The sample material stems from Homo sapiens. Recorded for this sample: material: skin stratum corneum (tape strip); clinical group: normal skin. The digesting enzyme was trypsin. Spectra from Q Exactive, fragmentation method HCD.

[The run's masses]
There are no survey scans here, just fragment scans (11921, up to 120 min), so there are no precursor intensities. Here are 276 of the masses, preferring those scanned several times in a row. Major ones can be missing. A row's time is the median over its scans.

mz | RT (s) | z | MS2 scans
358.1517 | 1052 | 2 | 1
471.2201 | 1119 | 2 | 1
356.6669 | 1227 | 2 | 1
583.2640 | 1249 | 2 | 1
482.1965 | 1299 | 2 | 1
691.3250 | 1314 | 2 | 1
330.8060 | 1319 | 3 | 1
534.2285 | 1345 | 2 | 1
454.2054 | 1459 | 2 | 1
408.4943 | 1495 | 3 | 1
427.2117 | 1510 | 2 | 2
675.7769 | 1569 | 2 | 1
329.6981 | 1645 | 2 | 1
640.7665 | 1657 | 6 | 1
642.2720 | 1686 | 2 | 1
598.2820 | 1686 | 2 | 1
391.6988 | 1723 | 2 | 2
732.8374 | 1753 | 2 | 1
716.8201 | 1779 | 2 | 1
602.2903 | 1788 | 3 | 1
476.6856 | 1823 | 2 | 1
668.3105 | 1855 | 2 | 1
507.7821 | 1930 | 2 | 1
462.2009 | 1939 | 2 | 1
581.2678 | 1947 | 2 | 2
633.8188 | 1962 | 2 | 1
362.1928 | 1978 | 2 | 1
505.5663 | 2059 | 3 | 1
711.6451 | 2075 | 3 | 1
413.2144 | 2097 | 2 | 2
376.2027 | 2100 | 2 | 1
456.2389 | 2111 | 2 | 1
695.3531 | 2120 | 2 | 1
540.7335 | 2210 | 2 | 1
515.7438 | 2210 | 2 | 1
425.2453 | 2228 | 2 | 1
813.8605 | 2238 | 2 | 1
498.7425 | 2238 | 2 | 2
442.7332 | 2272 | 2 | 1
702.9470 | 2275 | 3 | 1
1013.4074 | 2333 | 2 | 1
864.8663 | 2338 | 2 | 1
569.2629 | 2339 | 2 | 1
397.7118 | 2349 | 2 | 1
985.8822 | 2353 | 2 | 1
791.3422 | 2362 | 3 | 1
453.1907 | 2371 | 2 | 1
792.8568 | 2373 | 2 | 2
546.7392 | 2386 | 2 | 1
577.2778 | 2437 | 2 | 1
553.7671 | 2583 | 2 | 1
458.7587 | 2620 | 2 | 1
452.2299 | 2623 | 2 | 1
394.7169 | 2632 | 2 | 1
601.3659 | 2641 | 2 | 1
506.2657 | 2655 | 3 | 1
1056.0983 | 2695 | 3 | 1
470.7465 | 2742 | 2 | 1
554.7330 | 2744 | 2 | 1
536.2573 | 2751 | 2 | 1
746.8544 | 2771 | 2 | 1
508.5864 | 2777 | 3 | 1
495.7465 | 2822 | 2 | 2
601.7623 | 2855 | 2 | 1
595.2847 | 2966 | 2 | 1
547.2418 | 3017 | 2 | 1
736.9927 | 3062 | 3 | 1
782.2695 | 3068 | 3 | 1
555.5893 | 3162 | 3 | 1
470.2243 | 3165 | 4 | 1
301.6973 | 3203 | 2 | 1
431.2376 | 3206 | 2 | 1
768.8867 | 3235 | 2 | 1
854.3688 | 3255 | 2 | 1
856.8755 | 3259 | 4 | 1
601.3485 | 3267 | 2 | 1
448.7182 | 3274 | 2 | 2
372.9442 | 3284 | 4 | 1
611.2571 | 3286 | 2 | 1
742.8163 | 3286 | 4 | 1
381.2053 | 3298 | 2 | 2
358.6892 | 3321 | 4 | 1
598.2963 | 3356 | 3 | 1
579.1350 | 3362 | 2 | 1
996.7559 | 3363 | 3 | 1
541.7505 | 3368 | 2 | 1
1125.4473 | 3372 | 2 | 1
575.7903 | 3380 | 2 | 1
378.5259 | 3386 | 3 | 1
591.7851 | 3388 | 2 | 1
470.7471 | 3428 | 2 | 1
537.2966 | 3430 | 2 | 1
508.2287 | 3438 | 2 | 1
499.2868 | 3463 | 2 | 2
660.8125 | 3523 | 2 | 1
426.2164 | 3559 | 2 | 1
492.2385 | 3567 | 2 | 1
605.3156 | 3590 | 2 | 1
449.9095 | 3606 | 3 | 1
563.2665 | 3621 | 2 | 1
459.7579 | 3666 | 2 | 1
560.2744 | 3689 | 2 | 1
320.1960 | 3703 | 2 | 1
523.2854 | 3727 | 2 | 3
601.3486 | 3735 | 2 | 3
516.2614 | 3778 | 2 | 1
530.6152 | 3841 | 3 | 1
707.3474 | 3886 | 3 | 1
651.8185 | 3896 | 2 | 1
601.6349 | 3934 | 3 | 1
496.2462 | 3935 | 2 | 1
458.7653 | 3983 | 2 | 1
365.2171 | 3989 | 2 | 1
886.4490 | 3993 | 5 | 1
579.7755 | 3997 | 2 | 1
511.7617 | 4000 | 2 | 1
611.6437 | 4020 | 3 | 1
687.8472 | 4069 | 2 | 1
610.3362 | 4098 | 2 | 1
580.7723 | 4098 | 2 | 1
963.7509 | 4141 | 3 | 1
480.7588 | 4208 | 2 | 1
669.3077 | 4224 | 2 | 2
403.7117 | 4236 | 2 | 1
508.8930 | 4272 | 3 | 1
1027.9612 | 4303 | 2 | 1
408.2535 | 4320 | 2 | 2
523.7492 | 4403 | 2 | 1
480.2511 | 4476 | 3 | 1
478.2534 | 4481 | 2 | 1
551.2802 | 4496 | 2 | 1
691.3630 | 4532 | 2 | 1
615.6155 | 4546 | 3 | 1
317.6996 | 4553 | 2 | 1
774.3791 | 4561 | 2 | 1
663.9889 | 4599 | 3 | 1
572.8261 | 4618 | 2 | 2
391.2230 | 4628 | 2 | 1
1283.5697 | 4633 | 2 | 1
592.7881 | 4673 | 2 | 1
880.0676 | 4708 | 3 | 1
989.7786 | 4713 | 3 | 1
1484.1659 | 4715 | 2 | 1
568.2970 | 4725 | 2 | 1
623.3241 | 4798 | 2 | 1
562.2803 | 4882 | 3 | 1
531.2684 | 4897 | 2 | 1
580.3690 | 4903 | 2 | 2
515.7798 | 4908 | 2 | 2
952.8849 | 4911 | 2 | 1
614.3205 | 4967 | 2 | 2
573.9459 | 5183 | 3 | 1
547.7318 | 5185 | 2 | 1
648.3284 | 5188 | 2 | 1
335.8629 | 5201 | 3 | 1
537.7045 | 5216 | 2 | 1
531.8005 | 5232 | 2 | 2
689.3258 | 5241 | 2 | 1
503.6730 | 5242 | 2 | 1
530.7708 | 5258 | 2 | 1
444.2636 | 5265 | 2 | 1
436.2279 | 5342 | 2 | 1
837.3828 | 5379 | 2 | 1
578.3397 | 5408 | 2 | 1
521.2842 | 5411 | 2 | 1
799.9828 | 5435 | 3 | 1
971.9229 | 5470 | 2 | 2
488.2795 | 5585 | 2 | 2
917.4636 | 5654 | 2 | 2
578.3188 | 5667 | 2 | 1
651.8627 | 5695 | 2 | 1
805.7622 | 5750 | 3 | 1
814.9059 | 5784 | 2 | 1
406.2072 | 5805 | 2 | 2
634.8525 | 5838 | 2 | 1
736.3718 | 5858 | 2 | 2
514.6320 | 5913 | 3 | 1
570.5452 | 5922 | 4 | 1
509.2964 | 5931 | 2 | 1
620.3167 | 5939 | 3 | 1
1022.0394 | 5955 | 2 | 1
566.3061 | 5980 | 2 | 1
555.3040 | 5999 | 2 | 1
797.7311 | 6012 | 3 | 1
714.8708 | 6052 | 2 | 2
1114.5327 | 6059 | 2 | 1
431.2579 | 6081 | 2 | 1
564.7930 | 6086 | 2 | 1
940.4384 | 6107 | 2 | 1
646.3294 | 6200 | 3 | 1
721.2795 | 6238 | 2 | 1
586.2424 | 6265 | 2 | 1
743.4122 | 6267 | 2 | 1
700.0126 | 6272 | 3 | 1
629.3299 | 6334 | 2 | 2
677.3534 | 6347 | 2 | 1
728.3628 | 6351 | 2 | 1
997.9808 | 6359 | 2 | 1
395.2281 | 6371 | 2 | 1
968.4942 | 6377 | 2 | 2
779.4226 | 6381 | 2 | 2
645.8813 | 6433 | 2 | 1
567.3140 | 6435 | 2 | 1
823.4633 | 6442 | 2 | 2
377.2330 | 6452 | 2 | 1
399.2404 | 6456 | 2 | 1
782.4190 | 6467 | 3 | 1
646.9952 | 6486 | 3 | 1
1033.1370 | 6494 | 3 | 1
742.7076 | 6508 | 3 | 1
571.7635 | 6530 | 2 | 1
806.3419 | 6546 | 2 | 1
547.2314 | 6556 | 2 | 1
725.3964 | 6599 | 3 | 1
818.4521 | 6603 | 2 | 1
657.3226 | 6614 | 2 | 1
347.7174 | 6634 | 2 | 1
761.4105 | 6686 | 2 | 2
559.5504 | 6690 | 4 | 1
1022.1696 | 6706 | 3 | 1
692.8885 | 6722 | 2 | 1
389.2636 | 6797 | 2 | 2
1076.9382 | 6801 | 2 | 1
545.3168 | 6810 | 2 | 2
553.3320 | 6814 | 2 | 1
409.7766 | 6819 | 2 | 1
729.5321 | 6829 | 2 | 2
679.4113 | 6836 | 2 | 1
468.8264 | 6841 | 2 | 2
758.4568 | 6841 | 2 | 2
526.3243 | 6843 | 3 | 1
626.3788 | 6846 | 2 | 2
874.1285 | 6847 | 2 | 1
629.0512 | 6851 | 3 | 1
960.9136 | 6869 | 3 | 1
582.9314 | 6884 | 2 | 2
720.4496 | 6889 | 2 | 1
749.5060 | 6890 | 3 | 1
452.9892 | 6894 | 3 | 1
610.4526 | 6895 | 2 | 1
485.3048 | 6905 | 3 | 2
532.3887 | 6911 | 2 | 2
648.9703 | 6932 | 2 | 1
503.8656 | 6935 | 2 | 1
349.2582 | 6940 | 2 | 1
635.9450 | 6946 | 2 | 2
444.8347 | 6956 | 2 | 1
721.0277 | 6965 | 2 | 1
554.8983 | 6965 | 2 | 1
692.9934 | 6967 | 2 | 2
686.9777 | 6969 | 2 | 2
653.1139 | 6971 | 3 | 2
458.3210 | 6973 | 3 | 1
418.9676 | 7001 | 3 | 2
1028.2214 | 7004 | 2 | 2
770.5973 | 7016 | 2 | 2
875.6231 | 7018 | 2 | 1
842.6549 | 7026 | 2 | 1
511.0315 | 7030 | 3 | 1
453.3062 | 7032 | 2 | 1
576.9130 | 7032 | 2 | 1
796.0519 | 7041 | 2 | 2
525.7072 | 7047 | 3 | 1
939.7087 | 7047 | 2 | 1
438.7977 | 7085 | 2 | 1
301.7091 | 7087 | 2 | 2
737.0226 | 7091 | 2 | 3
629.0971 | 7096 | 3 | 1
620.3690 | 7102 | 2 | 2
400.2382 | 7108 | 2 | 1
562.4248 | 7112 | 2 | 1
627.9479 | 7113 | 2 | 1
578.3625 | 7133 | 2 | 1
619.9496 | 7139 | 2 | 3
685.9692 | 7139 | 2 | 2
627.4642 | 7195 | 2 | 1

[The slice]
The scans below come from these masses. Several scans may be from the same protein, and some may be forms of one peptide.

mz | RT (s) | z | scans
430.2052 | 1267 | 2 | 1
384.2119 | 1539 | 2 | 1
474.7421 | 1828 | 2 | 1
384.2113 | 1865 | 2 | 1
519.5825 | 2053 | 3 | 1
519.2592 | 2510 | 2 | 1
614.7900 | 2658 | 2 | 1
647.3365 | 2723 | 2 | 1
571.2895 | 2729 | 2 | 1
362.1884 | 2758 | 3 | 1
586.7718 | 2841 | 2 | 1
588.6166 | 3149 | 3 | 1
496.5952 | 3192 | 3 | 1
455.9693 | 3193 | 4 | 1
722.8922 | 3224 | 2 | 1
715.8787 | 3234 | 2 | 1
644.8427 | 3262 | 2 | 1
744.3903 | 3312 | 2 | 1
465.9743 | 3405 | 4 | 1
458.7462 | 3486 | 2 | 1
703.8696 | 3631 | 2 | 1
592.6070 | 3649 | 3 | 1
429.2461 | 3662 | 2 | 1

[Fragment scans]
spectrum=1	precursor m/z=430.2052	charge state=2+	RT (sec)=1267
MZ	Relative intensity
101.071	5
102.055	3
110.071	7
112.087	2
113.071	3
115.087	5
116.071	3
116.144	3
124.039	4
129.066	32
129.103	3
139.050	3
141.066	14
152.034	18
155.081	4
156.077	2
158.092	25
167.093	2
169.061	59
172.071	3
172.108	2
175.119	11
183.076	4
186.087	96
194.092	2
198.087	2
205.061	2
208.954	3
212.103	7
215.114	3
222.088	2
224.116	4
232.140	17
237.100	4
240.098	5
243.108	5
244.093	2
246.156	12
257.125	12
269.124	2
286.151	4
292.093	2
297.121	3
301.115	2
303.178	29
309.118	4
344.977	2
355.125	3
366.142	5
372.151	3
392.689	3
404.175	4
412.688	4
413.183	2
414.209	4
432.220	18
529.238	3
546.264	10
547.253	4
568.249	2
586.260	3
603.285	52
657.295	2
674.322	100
Fragment annotation:
175.119 y1 +R
232.140 y2 +G
303.178 y3 +A
432.220 y4 +E
546.264 y5 +N
603.285 y6 +G
674.322 y7 +A
186.087 b2 +GQ
257.125 b3 +A
215.114 y2-NH3
286.151 y3-NH3
414.209 y4-H2O
529.238 y5-NH3
586.260 y6-NH3
657.295 y7-NH3
392.689 y8-H2O^2
169.061 b2-NH3
240.098 b3-NH3
297.121 b4-NH3
158.092 a2
129.066 AG internal
172.071 GN internal
243.108 AGN internal
244.093 NE internal
301.115 GNE internal
372.151 AGNE internal
101.071 imm Q
102.055 imm E
112.087 imm R-NH3
Leading candidate: GQAGNEAGR 0.99

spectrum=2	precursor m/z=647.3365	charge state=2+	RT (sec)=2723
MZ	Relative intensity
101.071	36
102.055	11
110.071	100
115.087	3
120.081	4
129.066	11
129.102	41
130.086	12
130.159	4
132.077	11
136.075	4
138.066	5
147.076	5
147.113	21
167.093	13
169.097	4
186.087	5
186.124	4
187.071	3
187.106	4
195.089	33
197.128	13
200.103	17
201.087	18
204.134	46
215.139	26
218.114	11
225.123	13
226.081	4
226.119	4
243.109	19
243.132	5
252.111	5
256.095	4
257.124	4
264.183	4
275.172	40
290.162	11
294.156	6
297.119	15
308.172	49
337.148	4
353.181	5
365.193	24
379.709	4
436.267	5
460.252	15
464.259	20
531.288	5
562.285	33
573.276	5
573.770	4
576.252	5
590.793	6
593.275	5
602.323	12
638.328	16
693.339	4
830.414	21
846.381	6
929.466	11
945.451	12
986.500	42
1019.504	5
Fragment annotation:
147.113 y1 +K
204.134 y2 +G
275.172 y3 +A
460.252 y5 +GQ
531.288 y6 +A
602.323 y7 +A
830.414 y9 +NN
986.500 y11 +GV
562.285 y12^2 +H
590.793 y13^2 +G
308.172 b3 +LGH
365.193 b4 +G
464.259 b5 +V
1019.504 b11
129.102 y1-H2O
130.086 y1-NH3
186.124 y2-H2O
187.106 y2-NH3
290.162 b3-H2O
436.267 a5
638.328 precursor-H2O^2
129.066 AG internal
167.093 GH-CO internal
186.087 NA internal
195.089 GH internal
200.103 QA internal
252.111 GHG internal
257.124 NAA internal
294.156 HGV internal
101.071 imm Q
110.071 imm H
Leading candidate: LGHGVNNAAGQAGK 0.99

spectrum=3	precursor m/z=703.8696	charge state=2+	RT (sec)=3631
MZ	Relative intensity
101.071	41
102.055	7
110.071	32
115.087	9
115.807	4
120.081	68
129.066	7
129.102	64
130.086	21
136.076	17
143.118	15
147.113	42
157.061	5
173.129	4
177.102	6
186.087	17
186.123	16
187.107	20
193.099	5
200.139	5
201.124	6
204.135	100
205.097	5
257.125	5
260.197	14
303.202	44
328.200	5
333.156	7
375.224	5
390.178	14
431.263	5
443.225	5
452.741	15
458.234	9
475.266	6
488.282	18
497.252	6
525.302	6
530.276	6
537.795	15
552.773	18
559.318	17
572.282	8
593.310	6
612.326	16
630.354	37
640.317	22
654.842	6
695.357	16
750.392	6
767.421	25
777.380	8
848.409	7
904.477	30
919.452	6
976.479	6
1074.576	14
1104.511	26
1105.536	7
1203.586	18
Fragment annotation:
147.113 y1 +K
204.135 y2 +G
303.202 y3 +V
431.263 y4 +Q
488.282 y5 +G
559.318 y6 +A
630.354 y7 +A
767.421 y8 +H
904.477 y9 +H
452.741 y9^2
1074.576 y11 +GI
537.795 y11^2
205.097 b2 +FG
333.156 b3 +Q
390.178 b4 +G
640.317 b6 +IH
777.380 b7 +H
848.409 b8 +A
919.452 b9 +A
976.479 b10 +G
552.773 b11^2 +Q
1203.586 b12 +V
129.102 y1-H2O
130.086 y1-NH3
186.123 y2-H2O
187.107 y2-NH3
750.392 y8-NH3
177.102 a2
612.326 a6
695.357 precursor-NH3^2
129.066 AG internal
186.087 GQ internal
257.125 AGQ internal
101.071 imm Q
110.071 imm H
120.081 imm F
Leading candidate: FGQGIHHAAGQVGK 0.99

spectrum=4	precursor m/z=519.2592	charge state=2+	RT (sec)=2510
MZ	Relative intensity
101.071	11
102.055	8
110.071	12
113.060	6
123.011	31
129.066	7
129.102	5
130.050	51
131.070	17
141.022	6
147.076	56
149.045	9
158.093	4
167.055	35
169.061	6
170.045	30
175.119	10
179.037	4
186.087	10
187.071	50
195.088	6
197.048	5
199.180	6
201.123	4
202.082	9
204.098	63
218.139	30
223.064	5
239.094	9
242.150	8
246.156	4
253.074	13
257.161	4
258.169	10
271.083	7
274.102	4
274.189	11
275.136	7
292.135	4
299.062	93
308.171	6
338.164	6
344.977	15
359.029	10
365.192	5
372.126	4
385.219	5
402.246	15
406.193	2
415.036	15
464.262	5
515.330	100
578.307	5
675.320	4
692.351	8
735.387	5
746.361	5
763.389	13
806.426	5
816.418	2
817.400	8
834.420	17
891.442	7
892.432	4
Relative to scan 2, the neutral mass is about 256.15 Da lighter. The peaks in common include scan 2's b3, b4 and b5. Shifted by that mass: that scan's y5 to 204.098 (y2 here), y6 to 275.136 (y3 here).
Fragment annotation:
147.076 y1 +Q
204.098 y2 +G
275.136 y3 +A
308.171 b3 +LGH
365.192 b4 +G
464.262 b5 +V
578.307 b6 +N
692.351 b7 +N
763.389 b8 +A
834.420 b9 +A
891.442 b10 +G
129.066 y1-H2O
130.050 y1-NH3
186.087 y2-H2O
187.071 y2-NH3
675.320 b7-NH3
338.164 b7-NH3^2
746.361 b8-NH3
816.418 b9-H2O
817.400 b9-NH3
735.387 a8
806.426 a9
101.071 imm Q
110.071 imm H
Leading candidate: LGHGVNNAAGQ 0.99

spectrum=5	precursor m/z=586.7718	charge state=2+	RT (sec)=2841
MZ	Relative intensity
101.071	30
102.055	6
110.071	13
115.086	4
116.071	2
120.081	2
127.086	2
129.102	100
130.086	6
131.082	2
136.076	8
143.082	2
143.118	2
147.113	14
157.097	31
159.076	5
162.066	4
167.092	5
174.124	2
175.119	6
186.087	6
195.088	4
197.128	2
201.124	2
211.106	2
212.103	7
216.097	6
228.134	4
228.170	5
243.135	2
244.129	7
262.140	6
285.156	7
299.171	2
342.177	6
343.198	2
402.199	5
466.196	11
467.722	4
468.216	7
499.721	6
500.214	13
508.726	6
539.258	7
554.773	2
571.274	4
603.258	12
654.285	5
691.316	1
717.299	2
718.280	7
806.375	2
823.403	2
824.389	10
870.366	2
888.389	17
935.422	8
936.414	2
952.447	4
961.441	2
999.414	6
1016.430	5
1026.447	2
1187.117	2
Fragment annotation:
147.113 y1 +K
262.140 y2 +D
466.196 y4 +GM[Oxidation]
603.258 y5 +H
718.280 y6 +N[Deamidated]
888.389 y8 +GL
508.726 y9^2 +Q
157.097 b2 +GV
285.156 b3 +Q
342.177 b4 +G
130.086 y1-NH3
244.129 y2-H2O
402.199 y4-CH4SO
539.258 y5-CH4SO
654.285 y6-CH4SO
824.389 y8-CH4SO
952.447 y9-CH4SO
999.414 y9-NH3
499.721 y9-H2O^2
500.214 y9-NH3^2
129.102 a2
554.773 precursor-CH4SO^2
167.092 HG-CO internal
186.087 QG internal
195.088 HG internal
228.134 VQ internal
299.171 QGL internal
101.071 imm Q
110.071 imm H
Leading candidate: GVQGLN[Deamidated]HGM[Oxidation]DK 0.98

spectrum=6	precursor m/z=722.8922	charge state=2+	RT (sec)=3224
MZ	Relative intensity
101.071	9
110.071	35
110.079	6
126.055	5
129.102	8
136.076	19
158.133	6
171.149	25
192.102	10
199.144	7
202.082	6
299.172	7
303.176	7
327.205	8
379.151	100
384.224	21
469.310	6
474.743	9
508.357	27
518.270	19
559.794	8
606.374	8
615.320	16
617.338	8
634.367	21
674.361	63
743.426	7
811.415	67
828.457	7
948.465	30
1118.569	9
Fragment annotation:
303.176 y3 +AGR
518.270 y5 +SQ
617.338 y6 +V
674.361 y7 +G
811.415 y8 +H
948.465 y9 +H
474.743 y9^2
1118.569 y11 +GL
559.794 y11^2
199.144 b2 +VV
327.205 b3 +Q
384.224 b4 +G
634.367 b6 +LH
828.457 b8 +HG
615.320 y12-NH3^2
171.149 a2
606.374 a6
299.172 QGL internal
101.071 imm Q
110.071 imm H
Leading candidate: VVQGLHHGVSQAGR 0.99

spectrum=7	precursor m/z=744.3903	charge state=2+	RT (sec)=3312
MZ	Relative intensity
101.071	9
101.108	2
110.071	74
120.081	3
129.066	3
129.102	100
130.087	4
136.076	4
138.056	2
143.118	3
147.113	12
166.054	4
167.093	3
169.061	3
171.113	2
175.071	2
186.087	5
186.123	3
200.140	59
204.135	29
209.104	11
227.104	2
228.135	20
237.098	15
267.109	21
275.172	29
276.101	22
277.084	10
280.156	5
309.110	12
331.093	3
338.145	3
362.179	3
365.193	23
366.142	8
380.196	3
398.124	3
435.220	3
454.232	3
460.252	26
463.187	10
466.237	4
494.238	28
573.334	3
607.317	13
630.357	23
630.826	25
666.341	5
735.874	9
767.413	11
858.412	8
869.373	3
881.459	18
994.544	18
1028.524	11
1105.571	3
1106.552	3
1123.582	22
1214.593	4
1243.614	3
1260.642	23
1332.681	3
Fragment annotation:
147.113 y1 +K
204.135 y2 +G
275.172 y3 +A
460.252 y5 +GQ
573.334 y6 +I
630.357 y7 +G
767.413 y8 +H
881.459 y9 +N
994.544 y10 +I
1123.582 y11 +E
1260.642 y12 +H
630.826 y12^2
666.341 y13^2 +A
228.135 b2 +[Carbamidomethyl]-VA
365.193 b3 +H
494.238 b4 +E
607.317 b5 +I
858.412 b7 +NH
1028.524 b9 +GI
130.087 y1-NH3
186.123 y2-H2O
1105.571 y11-H2O
1106.552 y11-NH3
1243.614 y12-NH3
129.102 a1
200.140 a2
466.237 a4
735.874 precursor-NH3^2
129.066 AG internal
143.118 GI-CO internal
171.113 GI internal
186.087 GQ internal
209.104 AH internal
267.109 HE internal
338.145 AHE internal
101.071 imm Q
101.108 imm K
110.071 imm H
Leading candidate: [Carbamidomethyl]-VAHEINHGIGQAGK 0.90

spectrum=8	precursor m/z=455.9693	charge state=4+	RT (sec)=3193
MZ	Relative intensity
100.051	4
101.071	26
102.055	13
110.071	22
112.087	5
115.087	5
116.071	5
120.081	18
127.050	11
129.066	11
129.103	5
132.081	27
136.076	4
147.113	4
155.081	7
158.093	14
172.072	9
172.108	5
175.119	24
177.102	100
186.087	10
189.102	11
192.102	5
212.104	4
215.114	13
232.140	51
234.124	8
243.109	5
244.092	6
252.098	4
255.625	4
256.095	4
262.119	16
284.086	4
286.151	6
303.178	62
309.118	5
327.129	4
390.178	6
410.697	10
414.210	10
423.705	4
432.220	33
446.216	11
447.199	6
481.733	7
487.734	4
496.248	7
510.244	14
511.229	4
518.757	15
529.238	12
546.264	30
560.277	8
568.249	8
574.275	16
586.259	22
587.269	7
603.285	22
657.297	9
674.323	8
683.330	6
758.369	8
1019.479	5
Relative to scan 1, the neutral mass is about 961.45 Da heavier. Recurring here: that scan's y1, y2, y3, y4, y6 and y7.
Fragment annotation:
175.119 y1 +R
232.140 y2 +G
303.178 y3 +A
432.220 y4 +E
603.285 y6 +GN
674.323 y7 +A
262.119 b2 +[Carbamidomethyl]-FG
390.178 b3 +Q
447.199 b4 +G
546.264 b5 +V
683.330 b6 +H
410.697 b7^2 +H
446.216 b8^2 +A
481.733 b9^2 +A
1019.479 b10 +G
510.244 b10^2
574.275 b11^2 +Q
158.093 y1-NH3
215.114 y2-NH3
286.151 y3-NH3
414.210 y4-H2O
586.259 y6-NH3
657.297 y7-NH3
529.238 b5-NH3
177.102 a1
234.124 a2
129.066 AG internal
172.072 GN internal
186.087 GQ internal
243.109 GQG internal
244.092 NE internal
101.071 imm Q
102.055 imm E
110.071 imm H
112.087 imm R-NH3
120.081 imm F
Leading candidate: [Carbamidomethyl]-FGQGVHHAAGQAGNEAGR 0.75

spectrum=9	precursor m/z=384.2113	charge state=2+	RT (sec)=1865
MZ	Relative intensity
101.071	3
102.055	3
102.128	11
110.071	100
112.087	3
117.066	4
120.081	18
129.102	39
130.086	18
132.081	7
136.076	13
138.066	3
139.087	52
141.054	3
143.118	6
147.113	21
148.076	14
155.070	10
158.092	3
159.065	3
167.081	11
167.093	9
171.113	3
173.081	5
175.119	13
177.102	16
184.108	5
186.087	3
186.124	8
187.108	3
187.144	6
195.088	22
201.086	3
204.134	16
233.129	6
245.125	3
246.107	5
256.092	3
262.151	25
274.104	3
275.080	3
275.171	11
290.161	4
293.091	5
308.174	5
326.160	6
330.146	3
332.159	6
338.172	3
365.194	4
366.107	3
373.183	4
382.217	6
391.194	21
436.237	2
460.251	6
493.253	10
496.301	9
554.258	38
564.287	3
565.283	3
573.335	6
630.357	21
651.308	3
Relative to scan 7, the neutral mass is about 720.36 Da lighter. The peaks in common include scan 7's y1, y2, y3, y5, y6 and y7. Shifted by that mass: scan 7's b9 to 308.174 (b3 here).
Fragment annotation:
147.113 y1 +K
204.134 y2 +G
275.171 y3 +A
460.251 y5 +GQ
573.335 y6 +I
630.357 y7 +G
195.088 b2 +HG
308.174 b3 +I
365.194 b4 +G
493.253 b5 +Q
564.287 b6 +A
129.102 y1-H2O
130.086 y1-NH3
186.124 y2-H2O
187.108 y2-NH3
290.161 b3-H2O
167.093 a2
101.071 imm Q
110.071 imm H
Leading candidate: HGIGQAGK 0.99

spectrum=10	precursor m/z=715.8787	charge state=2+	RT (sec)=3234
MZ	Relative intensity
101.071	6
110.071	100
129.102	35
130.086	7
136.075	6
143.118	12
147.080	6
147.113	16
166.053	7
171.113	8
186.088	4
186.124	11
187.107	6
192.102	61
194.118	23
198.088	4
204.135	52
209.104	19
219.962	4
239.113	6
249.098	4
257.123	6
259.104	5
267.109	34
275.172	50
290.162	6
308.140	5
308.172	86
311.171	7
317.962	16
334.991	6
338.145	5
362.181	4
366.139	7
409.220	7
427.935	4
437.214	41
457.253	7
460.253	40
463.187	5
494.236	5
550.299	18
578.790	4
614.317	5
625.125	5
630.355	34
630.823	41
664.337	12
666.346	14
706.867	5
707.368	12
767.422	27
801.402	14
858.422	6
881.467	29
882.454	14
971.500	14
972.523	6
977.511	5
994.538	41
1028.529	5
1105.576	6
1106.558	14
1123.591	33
Against scan 7, this peptide measures about 57.02 Da lighter. The peaks in common include that scan's y5, y7, y8, y9, y10, y11, y12^2 and y13^2. Moved by the same mass: that scan's b2 to 171.113, b3 to 308.172, b4 to 437.214, b5 to 550.299, b7 to 801.402.
Fragment annotation:
147.113 y1 +K
204.135 y2 +G
275.172 y3 +A
460.253 y5 +GQ
630.355 y7 +GI
767.422 y8 +H
881.467 y9 +N
994.538 y10 +I
1123.591 y11 +E
630.823 y12^2 +H
666.346 y13^2 +A
171.113 b2 +VA
308.172 b3 +H
437.214 b4 +E
550.299 b5 +I
664.337 b6 +N
801.402 b7 +H
858.422 b8 +G
971.500 b9 +I
1028.529 b10 +G
578.790 b11^2 +Q
614.317 b12^2 +A
129.102 y1-H2O
130.086 y1-NH3
186.124 y2-H2O
187.107 y2-NH3
977.511 y10-NH3
1105.576 y11-H2O
1106.558 y11-NH3
290.162 b3-H2O
143.118 a2
409.220 a4
706.867 precursor-H2O^2
707.368 precursor-NH3^2
186.088 GQ internal
209.104 AH internal
239.113 HE-CO internal
249.098 HE-H2O internal
257.123 GQA internal
267.109 HE internal
338.145 AHE internal
494.236 HEIN internal
101.071 imm Q
110.071 imm H
Leading candidate: VAHEINHGIGQAGK 0.99

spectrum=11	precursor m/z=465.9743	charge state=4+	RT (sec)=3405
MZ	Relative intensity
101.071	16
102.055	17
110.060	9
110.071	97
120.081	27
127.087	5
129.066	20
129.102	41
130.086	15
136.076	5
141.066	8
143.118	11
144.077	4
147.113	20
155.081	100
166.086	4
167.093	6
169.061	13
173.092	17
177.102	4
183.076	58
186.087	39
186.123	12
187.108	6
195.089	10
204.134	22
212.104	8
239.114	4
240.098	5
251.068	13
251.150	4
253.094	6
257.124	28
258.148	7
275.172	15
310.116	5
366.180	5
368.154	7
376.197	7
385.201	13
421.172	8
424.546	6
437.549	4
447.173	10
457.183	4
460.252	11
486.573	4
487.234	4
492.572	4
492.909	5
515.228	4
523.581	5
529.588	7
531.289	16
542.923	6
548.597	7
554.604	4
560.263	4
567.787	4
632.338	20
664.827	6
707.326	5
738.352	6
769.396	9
Fragment annotation:
147.113 y1 +K
204.134 y2 +G
275.172 y3 +A
460.252 y5 +GQ
531.289 y6 +A
632.338 y7 +T
769.396 y8 +H
385.201 y8^2
567.787 y11^2 +DIH
424.546 y12^3 +H
664.827 y13^2 +G
492.572 y14^3 +F
129.102 y1-H2O
130.086 y1-NH3
186.123 y2-H2O
187.108 y2-NH3
258.148 y3-NH3
376.197 y8-H2O^2
183.076 b2-H2O
240.098 b3-H2O
368.154 b4-H2O
515.228 b5-H2O
102.055 a1
173.092 a2
129.066 AG internal
167.093 GH-CO internal
186.087 GQ internal
195.089 GH internal
239.114 HT internal
251.150 IH internal
253.094 HD internal
257.124 AGQ internal
310.116 GHD internal
366.180 HDI internal
457.183 FGHD internal
101.071 imm Q
110.071 imm H
120.081 imm F
492.909 y14^3 isotope
Leading candidate: EAGQFGHDIHHTAGQAGK 0.99

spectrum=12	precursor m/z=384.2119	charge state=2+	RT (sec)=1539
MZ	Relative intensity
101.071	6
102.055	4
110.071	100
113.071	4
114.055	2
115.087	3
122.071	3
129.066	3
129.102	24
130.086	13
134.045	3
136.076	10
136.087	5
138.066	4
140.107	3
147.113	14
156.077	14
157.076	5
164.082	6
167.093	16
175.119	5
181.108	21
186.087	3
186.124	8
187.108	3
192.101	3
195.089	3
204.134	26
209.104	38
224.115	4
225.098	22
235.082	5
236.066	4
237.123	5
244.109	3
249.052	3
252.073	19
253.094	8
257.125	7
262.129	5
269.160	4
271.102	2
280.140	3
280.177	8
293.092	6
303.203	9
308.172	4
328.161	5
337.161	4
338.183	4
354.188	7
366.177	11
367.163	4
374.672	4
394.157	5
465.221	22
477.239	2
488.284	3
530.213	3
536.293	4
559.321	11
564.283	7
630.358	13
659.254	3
Compared with scan 3, this peptide measures about 639.32 Da lighter. Shared peaks include that scan's y1, y2, y3, y5, y6 and y7. Shifted by that mass: scan 3's b9 to 280.140 (b3 here), b10 to 337.161 (b4 here), b12 to 564.283 (b6 here).
Fragment annotation:
147.113 y1 +K
204.134 y2 +G
303.203 y3 +V
488.284 y5 +GQ
559.321 y6 +A
630.358 y7 +A
209.104 b2 +HA
280.140 b3 +A
337.161 b4 +G
465.221 b5 +Q
564.283 b6 +V
129.102 y1-H2O
130.086 y1-NH3
186.124 y2-H2O
187.108 y2-NH3
262.129 b3-H2O
181.108 a2
536.293 a6
129.066 AG internal
186.087 GQ internal
257.125 AGQ internal
328.161 AAGQ internal
101.071 imm Q
110.071 imm H
Leading candidate: HAAGQVGK 0.99

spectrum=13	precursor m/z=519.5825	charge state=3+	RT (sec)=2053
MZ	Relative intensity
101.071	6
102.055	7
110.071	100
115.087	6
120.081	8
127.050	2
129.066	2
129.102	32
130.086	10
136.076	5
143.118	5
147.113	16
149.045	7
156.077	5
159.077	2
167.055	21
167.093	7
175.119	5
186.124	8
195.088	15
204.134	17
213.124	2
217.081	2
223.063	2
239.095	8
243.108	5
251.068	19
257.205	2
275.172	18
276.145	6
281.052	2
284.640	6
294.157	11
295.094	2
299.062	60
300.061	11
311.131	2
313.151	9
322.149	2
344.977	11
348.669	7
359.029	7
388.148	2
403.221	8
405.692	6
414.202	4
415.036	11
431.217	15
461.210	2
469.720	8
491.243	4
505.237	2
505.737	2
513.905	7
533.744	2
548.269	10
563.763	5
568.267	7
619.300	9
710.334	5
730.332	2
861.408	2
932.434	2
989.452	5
Fragment annotation:
147.113 y1 +K
204.134 y2 +G
275.172 y3 +A
491.243 y5 +SE
548.269 y6 +G
619.300 y7 +A
861.408 y9 +NQ
932.434 y10 +A
989.452 y11 +G
563.763 y12^2 +H
710.334 y15^2 +GVH
195.088 b2 +HG
294.157 b3 +V
431.217 b4 +H
568.267 b5 +H
284.640 b5^2
313.151 b6^2 +G
348.669 b7^2 +A
405.692 b8^2 +N
469.720 b9^2 +Q
505.237 b10^2 +A
533.744 b11^2 +G
129.102 y1-H2O
130.086 y1-NH3
186.124 y2-H2O
730.332 y8-NH3
276.145 b3-H2O
461.210 b9-NH3^2
167.093 a2
403.221 a4
513.905 precursor-NH3^3
129.066 GA internal
217.081 SE internal
243.108 NQ internal
101.071 imm Q
102.055 imm E
110.071 imm H
505.737 b10^2 isotope
Leading candidate: HGVHHGANQAGSEAGK 0.99

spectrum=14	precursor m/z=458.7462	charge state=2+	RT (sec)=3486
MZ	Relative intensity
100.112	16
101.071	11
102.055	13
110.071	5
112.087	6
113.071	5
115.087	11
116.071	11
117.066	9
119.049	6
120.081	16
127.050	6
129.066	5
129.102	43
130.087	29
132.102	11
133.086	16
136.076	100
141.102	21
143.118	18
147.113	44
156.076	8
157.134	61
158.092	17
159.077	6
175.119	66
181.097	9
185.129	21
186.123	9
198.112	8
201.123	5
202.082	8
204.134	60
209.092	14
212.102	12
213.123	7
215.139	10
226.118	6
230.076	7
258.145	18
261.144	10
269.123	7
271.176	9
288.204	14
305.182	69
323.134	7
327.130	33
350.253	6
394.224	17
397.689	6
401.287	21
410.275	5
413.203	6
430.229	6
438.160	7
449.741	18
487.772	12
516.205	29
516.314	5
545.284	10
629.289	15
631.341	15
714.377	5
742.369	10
Fragment annotation:
175.119 y1 +R
288.204 y2 +L
401.287 y3 +I
516.314 y4 +D
631.341 y5 +D
394.224 y6^2 +R
516.205 b4
629.289 b5 +I
742.369 b6 +L
158.092 y1-NH3
271.176 y2-NH3
269.123 b2-NH3
102.055 a1
714.377 a6
449.741 precursor-H2O^2
112.087 imm R-NH3
Leading candidate: ERDDILR 0.99

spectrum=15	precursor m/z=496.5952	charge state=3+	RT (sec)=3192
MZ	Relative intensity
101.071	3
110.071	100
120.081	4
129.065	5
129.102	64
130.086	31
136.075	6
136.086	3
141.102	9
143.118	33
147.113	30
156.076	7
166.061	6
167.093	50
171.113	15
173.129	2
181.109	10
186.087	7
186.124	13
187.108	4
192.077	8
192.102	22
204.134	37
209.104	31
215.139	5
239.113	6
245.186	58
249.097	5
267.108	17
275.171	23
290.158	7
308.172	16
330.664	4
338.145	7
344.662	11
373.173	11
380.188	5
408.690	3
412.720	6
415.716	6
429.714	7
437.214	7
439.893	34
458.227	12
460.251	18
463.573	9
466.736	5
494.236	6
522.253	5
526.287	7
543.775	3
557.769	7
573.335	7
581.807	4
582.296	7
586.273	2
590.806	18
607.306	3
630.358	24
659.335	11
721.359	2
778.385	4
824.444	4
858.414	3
The same neutral mass as scan 7, in a different charge state, but 2 min earlier. A modification may sit on another residue here, which would move the fragments between the two sites. The peaks in common include scan 7's b7, y1, y2, y3, y5, y6 and y7.
Fragment annotation:
147.113 y1 +K
204.134 y2 +G
275.171 y3 +A
460.251 y5 +GQ
573.335 y6 +I
630.358 y7 +G
824.444 y8 +H[Carbamidomethyl]
412.720 y8^2
526.287 y10^2 +IN
590.806 y11^2 +E
659.335 y12^2 +H
439.893 y12^3
463.573 y13^3 +A
171.113 b2 +VA
308.172 b3 +H
437.214 b4 +E
858.414 b7 +INH[Carbamidomethyl]
429.714 b7^2
458.227 b8^2 +G
607.306 b11^2 +IGQ
129.102 y1-H2O
130.086 y1-NH3
186.124 y2-H2O
187.108 y2-NH3
581.807 y11-H2O^2
582.296 y11-NH3^2
290.158 b3-H2O
143.118 a2
129.065 AG internal
181.109 AH-CO internal
186.087 GQ internal
209.104 AH internal
239.113 HE-CO internal
249.097 HE-H2O internal
267.108 HE internal
338.145 AHE internal
494.236 HEIN internal
101.071 imm Q
110.071 imm H
Leading candidate: VAHEINH[Carbamidomethyl]GIGQAGK 0.90

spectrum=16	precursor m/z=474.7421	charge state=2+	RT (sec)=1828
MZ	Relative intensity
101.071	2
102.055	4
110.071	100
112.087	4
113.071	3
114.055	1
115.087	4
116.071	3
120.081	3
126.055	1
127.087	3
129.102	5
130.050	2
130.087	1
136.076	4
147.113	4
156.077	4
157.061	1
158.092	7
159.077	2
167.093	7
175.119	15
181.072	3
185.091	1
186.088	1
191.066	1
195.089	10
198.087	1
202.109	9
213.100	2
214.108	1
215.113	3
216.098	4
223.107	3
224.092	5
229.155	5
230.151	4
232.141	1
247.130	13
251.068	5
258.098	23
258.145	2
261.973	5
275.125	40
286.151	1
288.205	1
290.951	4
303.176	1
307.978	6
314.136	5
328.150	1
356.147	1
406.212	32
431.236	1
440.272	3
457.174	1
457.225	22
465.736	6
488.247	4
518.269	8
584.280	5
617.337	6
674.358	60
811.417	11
Relative to scan 6, this peptide measures about 496.30 Da lighter. Recurring here: that scan's y3, y5, y6, y7 and y8.
Fragment annotation:
175.119 y1 +R
232.141 y2 +G
303.176 y3 +A
431.236 y4 +Q
518.269 y5 +S
617.337 y6 +V
674.358 y7 +G
811.417 y8 +H
406.212 y8^2
275.125 b2 +HH
158.092 y1-NH3
215.113 y2-NH3
286.151 y3-NH3
314.136 b3-H2O
247.130 a2
465.736 precursor-H2O^2
167.093 HG-CO internal
195.089 HG internal
198.087 SQ-H2O internal
216.098 SQ internal
101.071 imm Q
110.071 imm H
112.087 imm R-NH3
Leading candidate: HHGVSQAGR 0.99

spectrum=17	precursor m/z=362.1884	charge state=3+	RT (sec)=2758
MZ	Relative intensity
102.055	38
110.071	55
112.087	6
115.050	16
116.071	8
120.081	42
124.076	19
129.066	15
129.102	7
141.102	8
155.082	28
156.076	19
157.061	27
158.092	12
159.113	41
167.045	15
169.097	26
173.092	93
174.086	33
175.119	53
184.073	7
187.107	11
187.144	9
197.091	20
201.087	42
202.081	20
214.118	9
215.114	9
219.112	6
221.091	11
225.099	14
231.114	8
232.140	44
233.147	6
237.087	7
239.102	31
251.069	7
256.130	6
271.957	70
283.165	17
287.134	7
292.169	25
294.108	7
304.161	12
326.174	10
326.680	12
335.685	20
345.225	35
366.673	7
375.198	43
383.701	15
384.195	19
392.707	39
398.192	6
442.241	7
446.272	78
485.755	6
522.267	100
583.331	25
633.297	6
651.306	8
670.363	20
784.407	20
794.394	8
Fragment annotation:
175.119 y1 +R
232.140 y2 +G
345.225 y3 +I
446.272 y4 +T
583.331 y5 +H
292.169 y5^2
670.363 y6 +S
335.685 y6^2
784.407 y7 +N
392.707 y7^2
442.241 y8^2 +V
485.755 y9^2 +S
202.081 b2 +NS
158.092 y1-NH3
215.114 y2-NH3
283.165 y5-H2O^2
326.680 y6-H2O^2
383.701 y7-H2O^2
384.195 y7-NH3^2
184.073 b2-H2O
174.086 a2
110.071 imm H
112.087 imm R-NH3
Leading candidate: NSVNSHTIGR 0.99

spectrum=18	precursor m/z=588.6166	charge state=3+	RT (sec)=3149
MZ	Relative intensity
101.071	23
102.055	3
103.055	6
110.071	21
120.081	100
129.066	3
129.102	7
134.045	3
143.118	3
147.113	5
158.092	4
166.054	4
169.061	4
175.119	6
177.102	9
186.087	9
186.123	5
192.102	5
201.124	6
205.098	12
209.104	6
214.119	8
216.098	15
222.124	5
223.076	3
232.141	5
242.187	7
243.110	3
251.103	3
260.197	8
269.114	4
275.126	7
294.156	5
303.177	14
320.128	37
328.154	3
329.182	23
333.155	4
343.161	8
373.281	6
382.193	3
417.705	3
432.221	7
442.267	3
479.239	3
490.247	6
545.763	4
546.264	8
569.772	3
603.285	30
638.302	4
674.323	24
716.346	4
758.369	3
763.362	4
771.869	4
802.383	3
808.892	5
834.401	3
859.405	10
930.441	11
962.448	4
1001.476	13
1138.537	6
Relative to scan 1, this peptide measures about 904.43 Da heavier. Recurring here: scan 1's y1, y2, y3, y4, y5, y6 and y7.
Fragment annotation:
175.119 y1 +R
232.141 y2 +G
303.177 y3 +A
432.221 y4 +E
546.264 y5 +N
603.285 y6 +G
674.323 y7 +A
802.383 y8 +Q
859.405 y9 +G
930.441 y10 +A
1001.476 y11 +A
1138.537 y12 +H
569.772 y12^2
638.302 y13^2 +H
716.346 y15^2 +GV
808.892 y17^2 +GQ
205.098 b2 +FG
333.155 b3 +Q
763.362 b7
834.401 b8 +A
417.705 b8^2
545.763 b11^2 +AGQ
158.092 y1-NH3
771.869 y16-NH3^2
177.102 a2
129.066 AG internal
186.087 GQ internal
209.104 HA internal
243.110 GQG internal
275.126 HH internal
294.156 GVH internal
101.071 imm Q
102.055 imm E
110.071 imm H
120.081 imm F
Leading candidate: FGQGVHHAAGQAGNEAGR 0.99

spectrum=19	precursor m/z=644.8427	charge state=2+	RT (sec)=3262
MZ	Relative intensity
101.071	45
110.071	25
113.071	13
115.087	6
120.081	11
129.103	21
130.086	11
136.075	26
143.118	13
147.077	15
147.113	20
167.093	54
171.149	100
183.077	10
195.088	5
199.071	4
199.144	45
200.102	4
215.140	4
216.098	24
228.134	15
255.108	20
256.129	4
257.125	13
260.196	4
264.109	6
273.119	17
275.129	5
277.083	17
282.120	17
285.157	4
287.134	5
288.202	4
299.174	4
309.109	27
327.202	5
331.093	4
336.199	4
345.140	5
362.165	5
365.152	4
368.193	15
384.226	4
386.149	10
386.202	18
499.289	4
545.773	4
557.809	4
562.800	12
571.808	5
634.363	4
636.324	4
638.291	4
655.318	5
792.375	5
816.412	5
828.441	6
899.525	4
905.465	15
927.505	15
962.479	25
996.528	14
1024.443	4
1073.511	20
Relative to scan 6, this peptide measures about 156.10 Da lighter. Recurring here: scan 6's b2, b3, b4, b6 and b8. Shifted by that mass: scan 6's y3 to 147.077 (y2 here), y5 to 362.165 (y4 here), y8 to 655.318 (y7 here), y9 to 792.375 (y8 here), y11 to 962.479 (y10 here).
Fragment annotation:
147.077 y2 +AG
362.165 y4 +SQ
655.318 y7 +HGV
792.375 y8 +H
905.465 y9 +L
962.479 y10 +G
545.773 y11^2 +Q
199.144 b2 +VV
327.202 b3 +Q
384.226 b4 +G
634.363 b6 +LH
828.441 b8 +HG
927.505 b9 +V
571.808 b11^2 +SQ
257.125 y3-H2O
345.140 y4-NH3
638.291 y7-NH3
1073.511 y11-NH3
996.528 b10-H2O
562.800 b11-H2O^2
171.149 a2
899.525 a9
636.324 precursor-NH3^2
167.093 HG-CO internal
195.088 HG internal
200.102 QA internal
216.098 SQ internal
228.134 VQ internal
285.157 VQG internal
287.134 SQA internal
299.174 QGL internal
386.202 VSQA internal
101.071 imm Q
110.071 imm H
Leading candidate: VVQGLHHGVSQAG 0.99

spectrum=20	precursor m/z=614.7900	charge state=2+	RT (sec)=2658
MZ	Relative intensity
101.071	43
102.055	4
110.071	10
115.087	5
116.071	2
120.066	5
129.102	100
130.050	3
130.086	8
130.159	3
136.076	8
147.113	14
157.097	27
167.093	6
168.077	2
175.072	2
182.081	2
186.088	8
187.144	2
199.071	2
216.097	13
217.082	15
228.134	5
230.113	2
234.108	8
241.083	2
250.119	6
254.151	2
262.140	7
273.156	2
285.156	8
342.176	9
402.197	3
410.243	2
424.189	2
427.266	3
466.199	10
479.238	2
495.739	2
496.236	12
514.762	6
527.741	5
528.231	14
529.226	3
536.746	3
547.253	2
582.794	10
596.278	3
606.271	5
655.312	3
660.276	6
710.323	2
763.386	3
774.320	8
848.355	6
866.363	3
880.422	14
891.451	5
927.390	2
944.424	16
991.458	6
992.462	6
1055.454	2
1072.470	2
Relative to scan 5, the neutral mass is about 56.04 Da heavier. Recurring here: scan 5's b2, b3, b4, y1, y2 and y4. Shifted by that mass, divided by the ion's charge: that scan's y6 to 774.320, y8 to 944.424, y9^2 to 536.746.
Fragment annotation:
147.113 y1 +K
262.140 y2 +D
466.199 y4 +GM[Oxidation]
660.276 y5 +H[Carbamidomethyl]
774.320 y6 +N
944.424 y8 +GL
536.746 y9^2 +Q
157.097 b2 +GV
285.156 b3 +Q
342.176 b4 +G
763.386 b7 +LNH[Carbamidomethyl]
130.086 y1-NH3
596.278 y5-CH4SO
710.323 y6-CH4SO
880.422 y8-CH4SO
927.390 y8-NH3
1055.454 y9-NH3
527.741 y9-H2O^2
528.231 y9-NH3^2
402.197 b8-NH3^2
129.102 a2
582.794 precursor-CH4SO^2
606.271 precursor-NH3^2
186.088 QG internal
228.134 VQ internal
479.238 GLNH[Carbamidomethyl] internal
101.071 imm Q
110.071 imm H
Leading candidate: GVQGLNH[Carbamidomethyl]GM[Oxidation]DK 0.75

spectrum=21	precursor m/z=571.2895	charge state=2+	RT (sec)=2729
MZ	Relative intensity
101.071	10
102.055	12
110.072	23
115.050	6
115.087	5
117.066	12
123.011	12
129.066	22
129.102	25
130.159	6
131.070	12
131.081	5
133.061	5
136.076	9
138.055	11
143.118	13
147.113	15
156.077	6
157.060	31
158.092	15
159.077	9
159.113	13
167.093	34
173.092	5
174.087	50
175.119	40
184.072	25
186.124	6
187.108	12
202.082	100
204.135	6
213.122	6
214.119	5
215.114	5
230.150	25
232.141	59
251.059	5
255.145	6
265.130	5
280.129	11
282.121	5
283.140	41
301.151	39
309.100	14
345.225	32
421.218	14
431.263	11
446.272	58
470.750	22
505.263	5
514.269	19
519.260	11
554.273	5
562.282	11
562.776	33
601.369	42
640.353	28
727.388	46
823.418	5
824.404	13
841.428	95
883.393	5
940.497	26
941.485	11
Relative to scan 17, this peptide measures about 57.02 Da heavier. Shared peaks include that scan's b2, y1, y2, y3 and y4. Moved by the same mass, divided by the ion's charge: that scan's y5 to 640.353, y6 to 727.388, y7 to 841.428, y7^2 to 421.218, y8^2 to 470.750.
Fragment annotation:
175.119 y1 +R
232.141 y2 +G
345.225 y3 +I
446.272 y4 +T
640.353 y5 +H[Carbamidomethyl]
727.388 y6 +S
841.428 y7 +N
421.218 y7^2
940.497 y8 +V
470.750 y8^2
514.269 y9^2 +S
202.082 b2 +NS
301.151 b3 +V
158.092 y1-NH3
215.114 y2-NH3
823.418 y7-H2O
824.404 y7-NH3
505.263 y9-H2O^2
184.072 b2-H2O
283.140 b3-H2O
174.087 a2
562.282 precursor-H2O^2
562.776 precursor-NH3^2
159.113 SV-CO internal
186.124 VN-CO internal
187.108 SV internal
214.119 VN internal
282.121 SH[Carbamidomethyl] internal
110.072 imm H
Leading candidate: NSVNSH[Carbamidomethyl]TIGR 0.90

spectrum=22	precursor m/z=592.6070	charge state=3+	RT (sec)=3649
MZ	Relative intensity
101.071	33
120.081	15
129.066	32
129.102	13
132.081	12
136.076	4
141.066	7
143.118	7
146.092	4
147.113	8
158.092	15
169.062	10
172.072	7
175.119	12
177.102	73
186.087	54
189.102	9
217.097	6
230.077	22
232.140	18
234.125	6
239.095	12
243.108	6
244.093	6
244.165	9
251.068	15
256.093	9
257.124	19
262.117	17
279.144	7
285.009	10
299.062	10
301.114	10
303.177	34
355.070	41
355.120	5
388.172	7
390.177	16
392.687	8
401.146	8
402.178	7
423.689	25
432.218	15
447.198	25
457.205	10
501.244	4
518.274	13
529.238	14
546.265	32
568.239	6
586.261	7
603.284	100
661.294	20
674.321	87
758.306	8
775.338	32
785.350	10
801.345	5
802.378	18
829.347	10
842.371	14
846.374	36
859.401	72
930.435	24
Against scan 1, the neutral mass is about 916.40 Da heavier. Shared peaks include scan 1's y1, y2, y3, y4, y6 and y7.
Fragment annotation:
175.119 y1 +R
232.140 y2 +G
303.177 y3 +A
432.218 y4 +E
603.284 y6 +GN
674.321 y7 +A
802.378 y8 +Q
859.401 y9 +G
930.435 y10 +A
501.244 y11^2 +A
262.117 b2 +[Carbamidomethyl]-FG
390.177 b3 +Q
447.198 b4 +G
546.265 b5 +V
661.294 b6 +D
775.338 b7 +N
846.374 b8 +A
158.092 y1-NH3
586.261 y6-NH3
785.350 y8-NH3
392.687 y8-H2O^2
842.371 y9-NH3
457.205 y10-NH3^2
529.238 b5-NH3
758.306 b7-NH3
829.347 b8-NH3
177.102 a1
234.125 a2
518.274 a5
129.066 AG internal
172.072 GN internal
186.087 GQ internal
230.077 DN internal
243.108 GQG internal
244.093 NE internal
257.124 NAA internal
301.114 DNA internal
101.071 imm Q
120.081 imm F
Leading candidate: [Carbamidomethyl]-FGQGVDNAAGQAGNEAGR 0.65

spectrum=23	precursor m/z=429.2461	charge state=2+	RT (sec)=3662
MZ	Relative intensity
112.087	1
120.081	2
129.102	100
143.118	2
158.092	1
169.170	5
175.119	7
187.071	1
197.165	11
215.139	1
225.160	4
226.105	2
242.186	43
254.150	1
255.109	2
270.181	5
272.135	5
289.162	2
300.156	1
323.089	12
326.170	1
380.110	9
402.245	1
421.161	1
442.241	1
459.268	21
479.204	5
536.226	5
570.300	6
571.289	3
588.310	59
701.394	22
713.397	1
Fragment annotation:
175.119 y1 +R
289.162 y2 +N
402.245 y3 +I
459.268 y4 +G
588.310 y5 +E
701.394 y6 +I
270.181 b2 +[Carbamidomethyl]-VI
158.092 y1-NH3
272.135 y2-NH3
442.241 y4-NH3
570.300 y5-H2O
571.289 y5-NH3
129.102 a1
242.186 a2
187.071 EG internal
300.156 IEG internal
112.087 imm R-NH3
Leading candidate: [Carbamidomethyl]-VIEGINR 0.85

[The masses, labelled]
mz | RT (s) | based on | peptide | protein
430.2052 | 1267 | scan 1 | GQAGNEAGR | SBSN
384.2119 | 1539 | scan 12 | HAAGQVGK | SBSN
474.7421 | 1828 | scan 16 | HHGVSQAGR | SBSN
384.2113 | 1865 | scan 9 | HGIGQAGK | SBSN
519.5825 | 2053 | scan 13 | HGVHHGANQAGSEAGK | SBSN
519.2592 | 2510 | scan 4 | LGHGVNNAAGQ | SBSN
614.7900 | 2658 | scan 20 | GVQGLNH[Carbamidomethyl]GM[Oxidation]DK (uncertain) | SBSN, if the peptide is right
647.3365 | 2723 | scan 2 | LGHGVNNAAGQAGK | a variant or close relative of SBSN
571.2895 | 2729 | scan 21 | NSVNSH[Carbamidomethyl]TIGR | TGM3
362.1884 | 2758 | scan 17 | NSVNSHTIGR | TGM3
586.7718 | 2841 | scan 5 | GVQGLN[Deamidated]HGM[Oxidation]DK | SBSN
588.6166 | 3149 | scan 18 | FGQGVHHAAGQAGNEAGR | SBSN
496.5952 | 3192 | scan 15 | VAHEINH[Carbamidomethyl]GIGQAGK | SBSN
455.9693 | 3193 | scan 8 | [Carbamidomethyl]-FGQGVHHAAGQAGNEAGR (uncertain) | SBSN, if the peptide is right
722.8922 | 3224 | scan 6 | VVQGLHHGVSQAGR | SBSN
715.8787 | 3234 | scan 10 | VAHEINHGIGQAGK | SBSN
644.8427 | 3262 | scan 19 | VVQGLHHGVSQAG | SBSN
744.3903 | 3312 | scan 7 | [Carbamidomethyl]-VAHEINHGIGQAGK | SBSN
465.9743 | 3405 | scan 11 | EAGQFGHDIHHTAGQAGK | SBSN
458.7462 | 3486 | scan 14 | ERDDILR | VCL
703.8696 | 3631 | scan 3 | FGQGIHHAAGQVGK | SBSN
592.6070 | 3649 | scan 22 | [Carbamidomethyl]-FGQGVDNAAGQAGNEAGR (uncertain) | SBSN, if the peptide is right
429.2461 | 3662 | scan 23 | [Carbamidomethyl]-VIEGINR | SBSN

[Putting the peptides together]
- Scans 1, 2, 3, 4, 5, 6, 7, 9, 10, 11, 12, 13, 15, 16, 18, 19 and 23: 15 peptides of Suprabasin (SBSN, Q6UWP8) or of its close relatives. Scans 8, 20 and 22 may belong here too.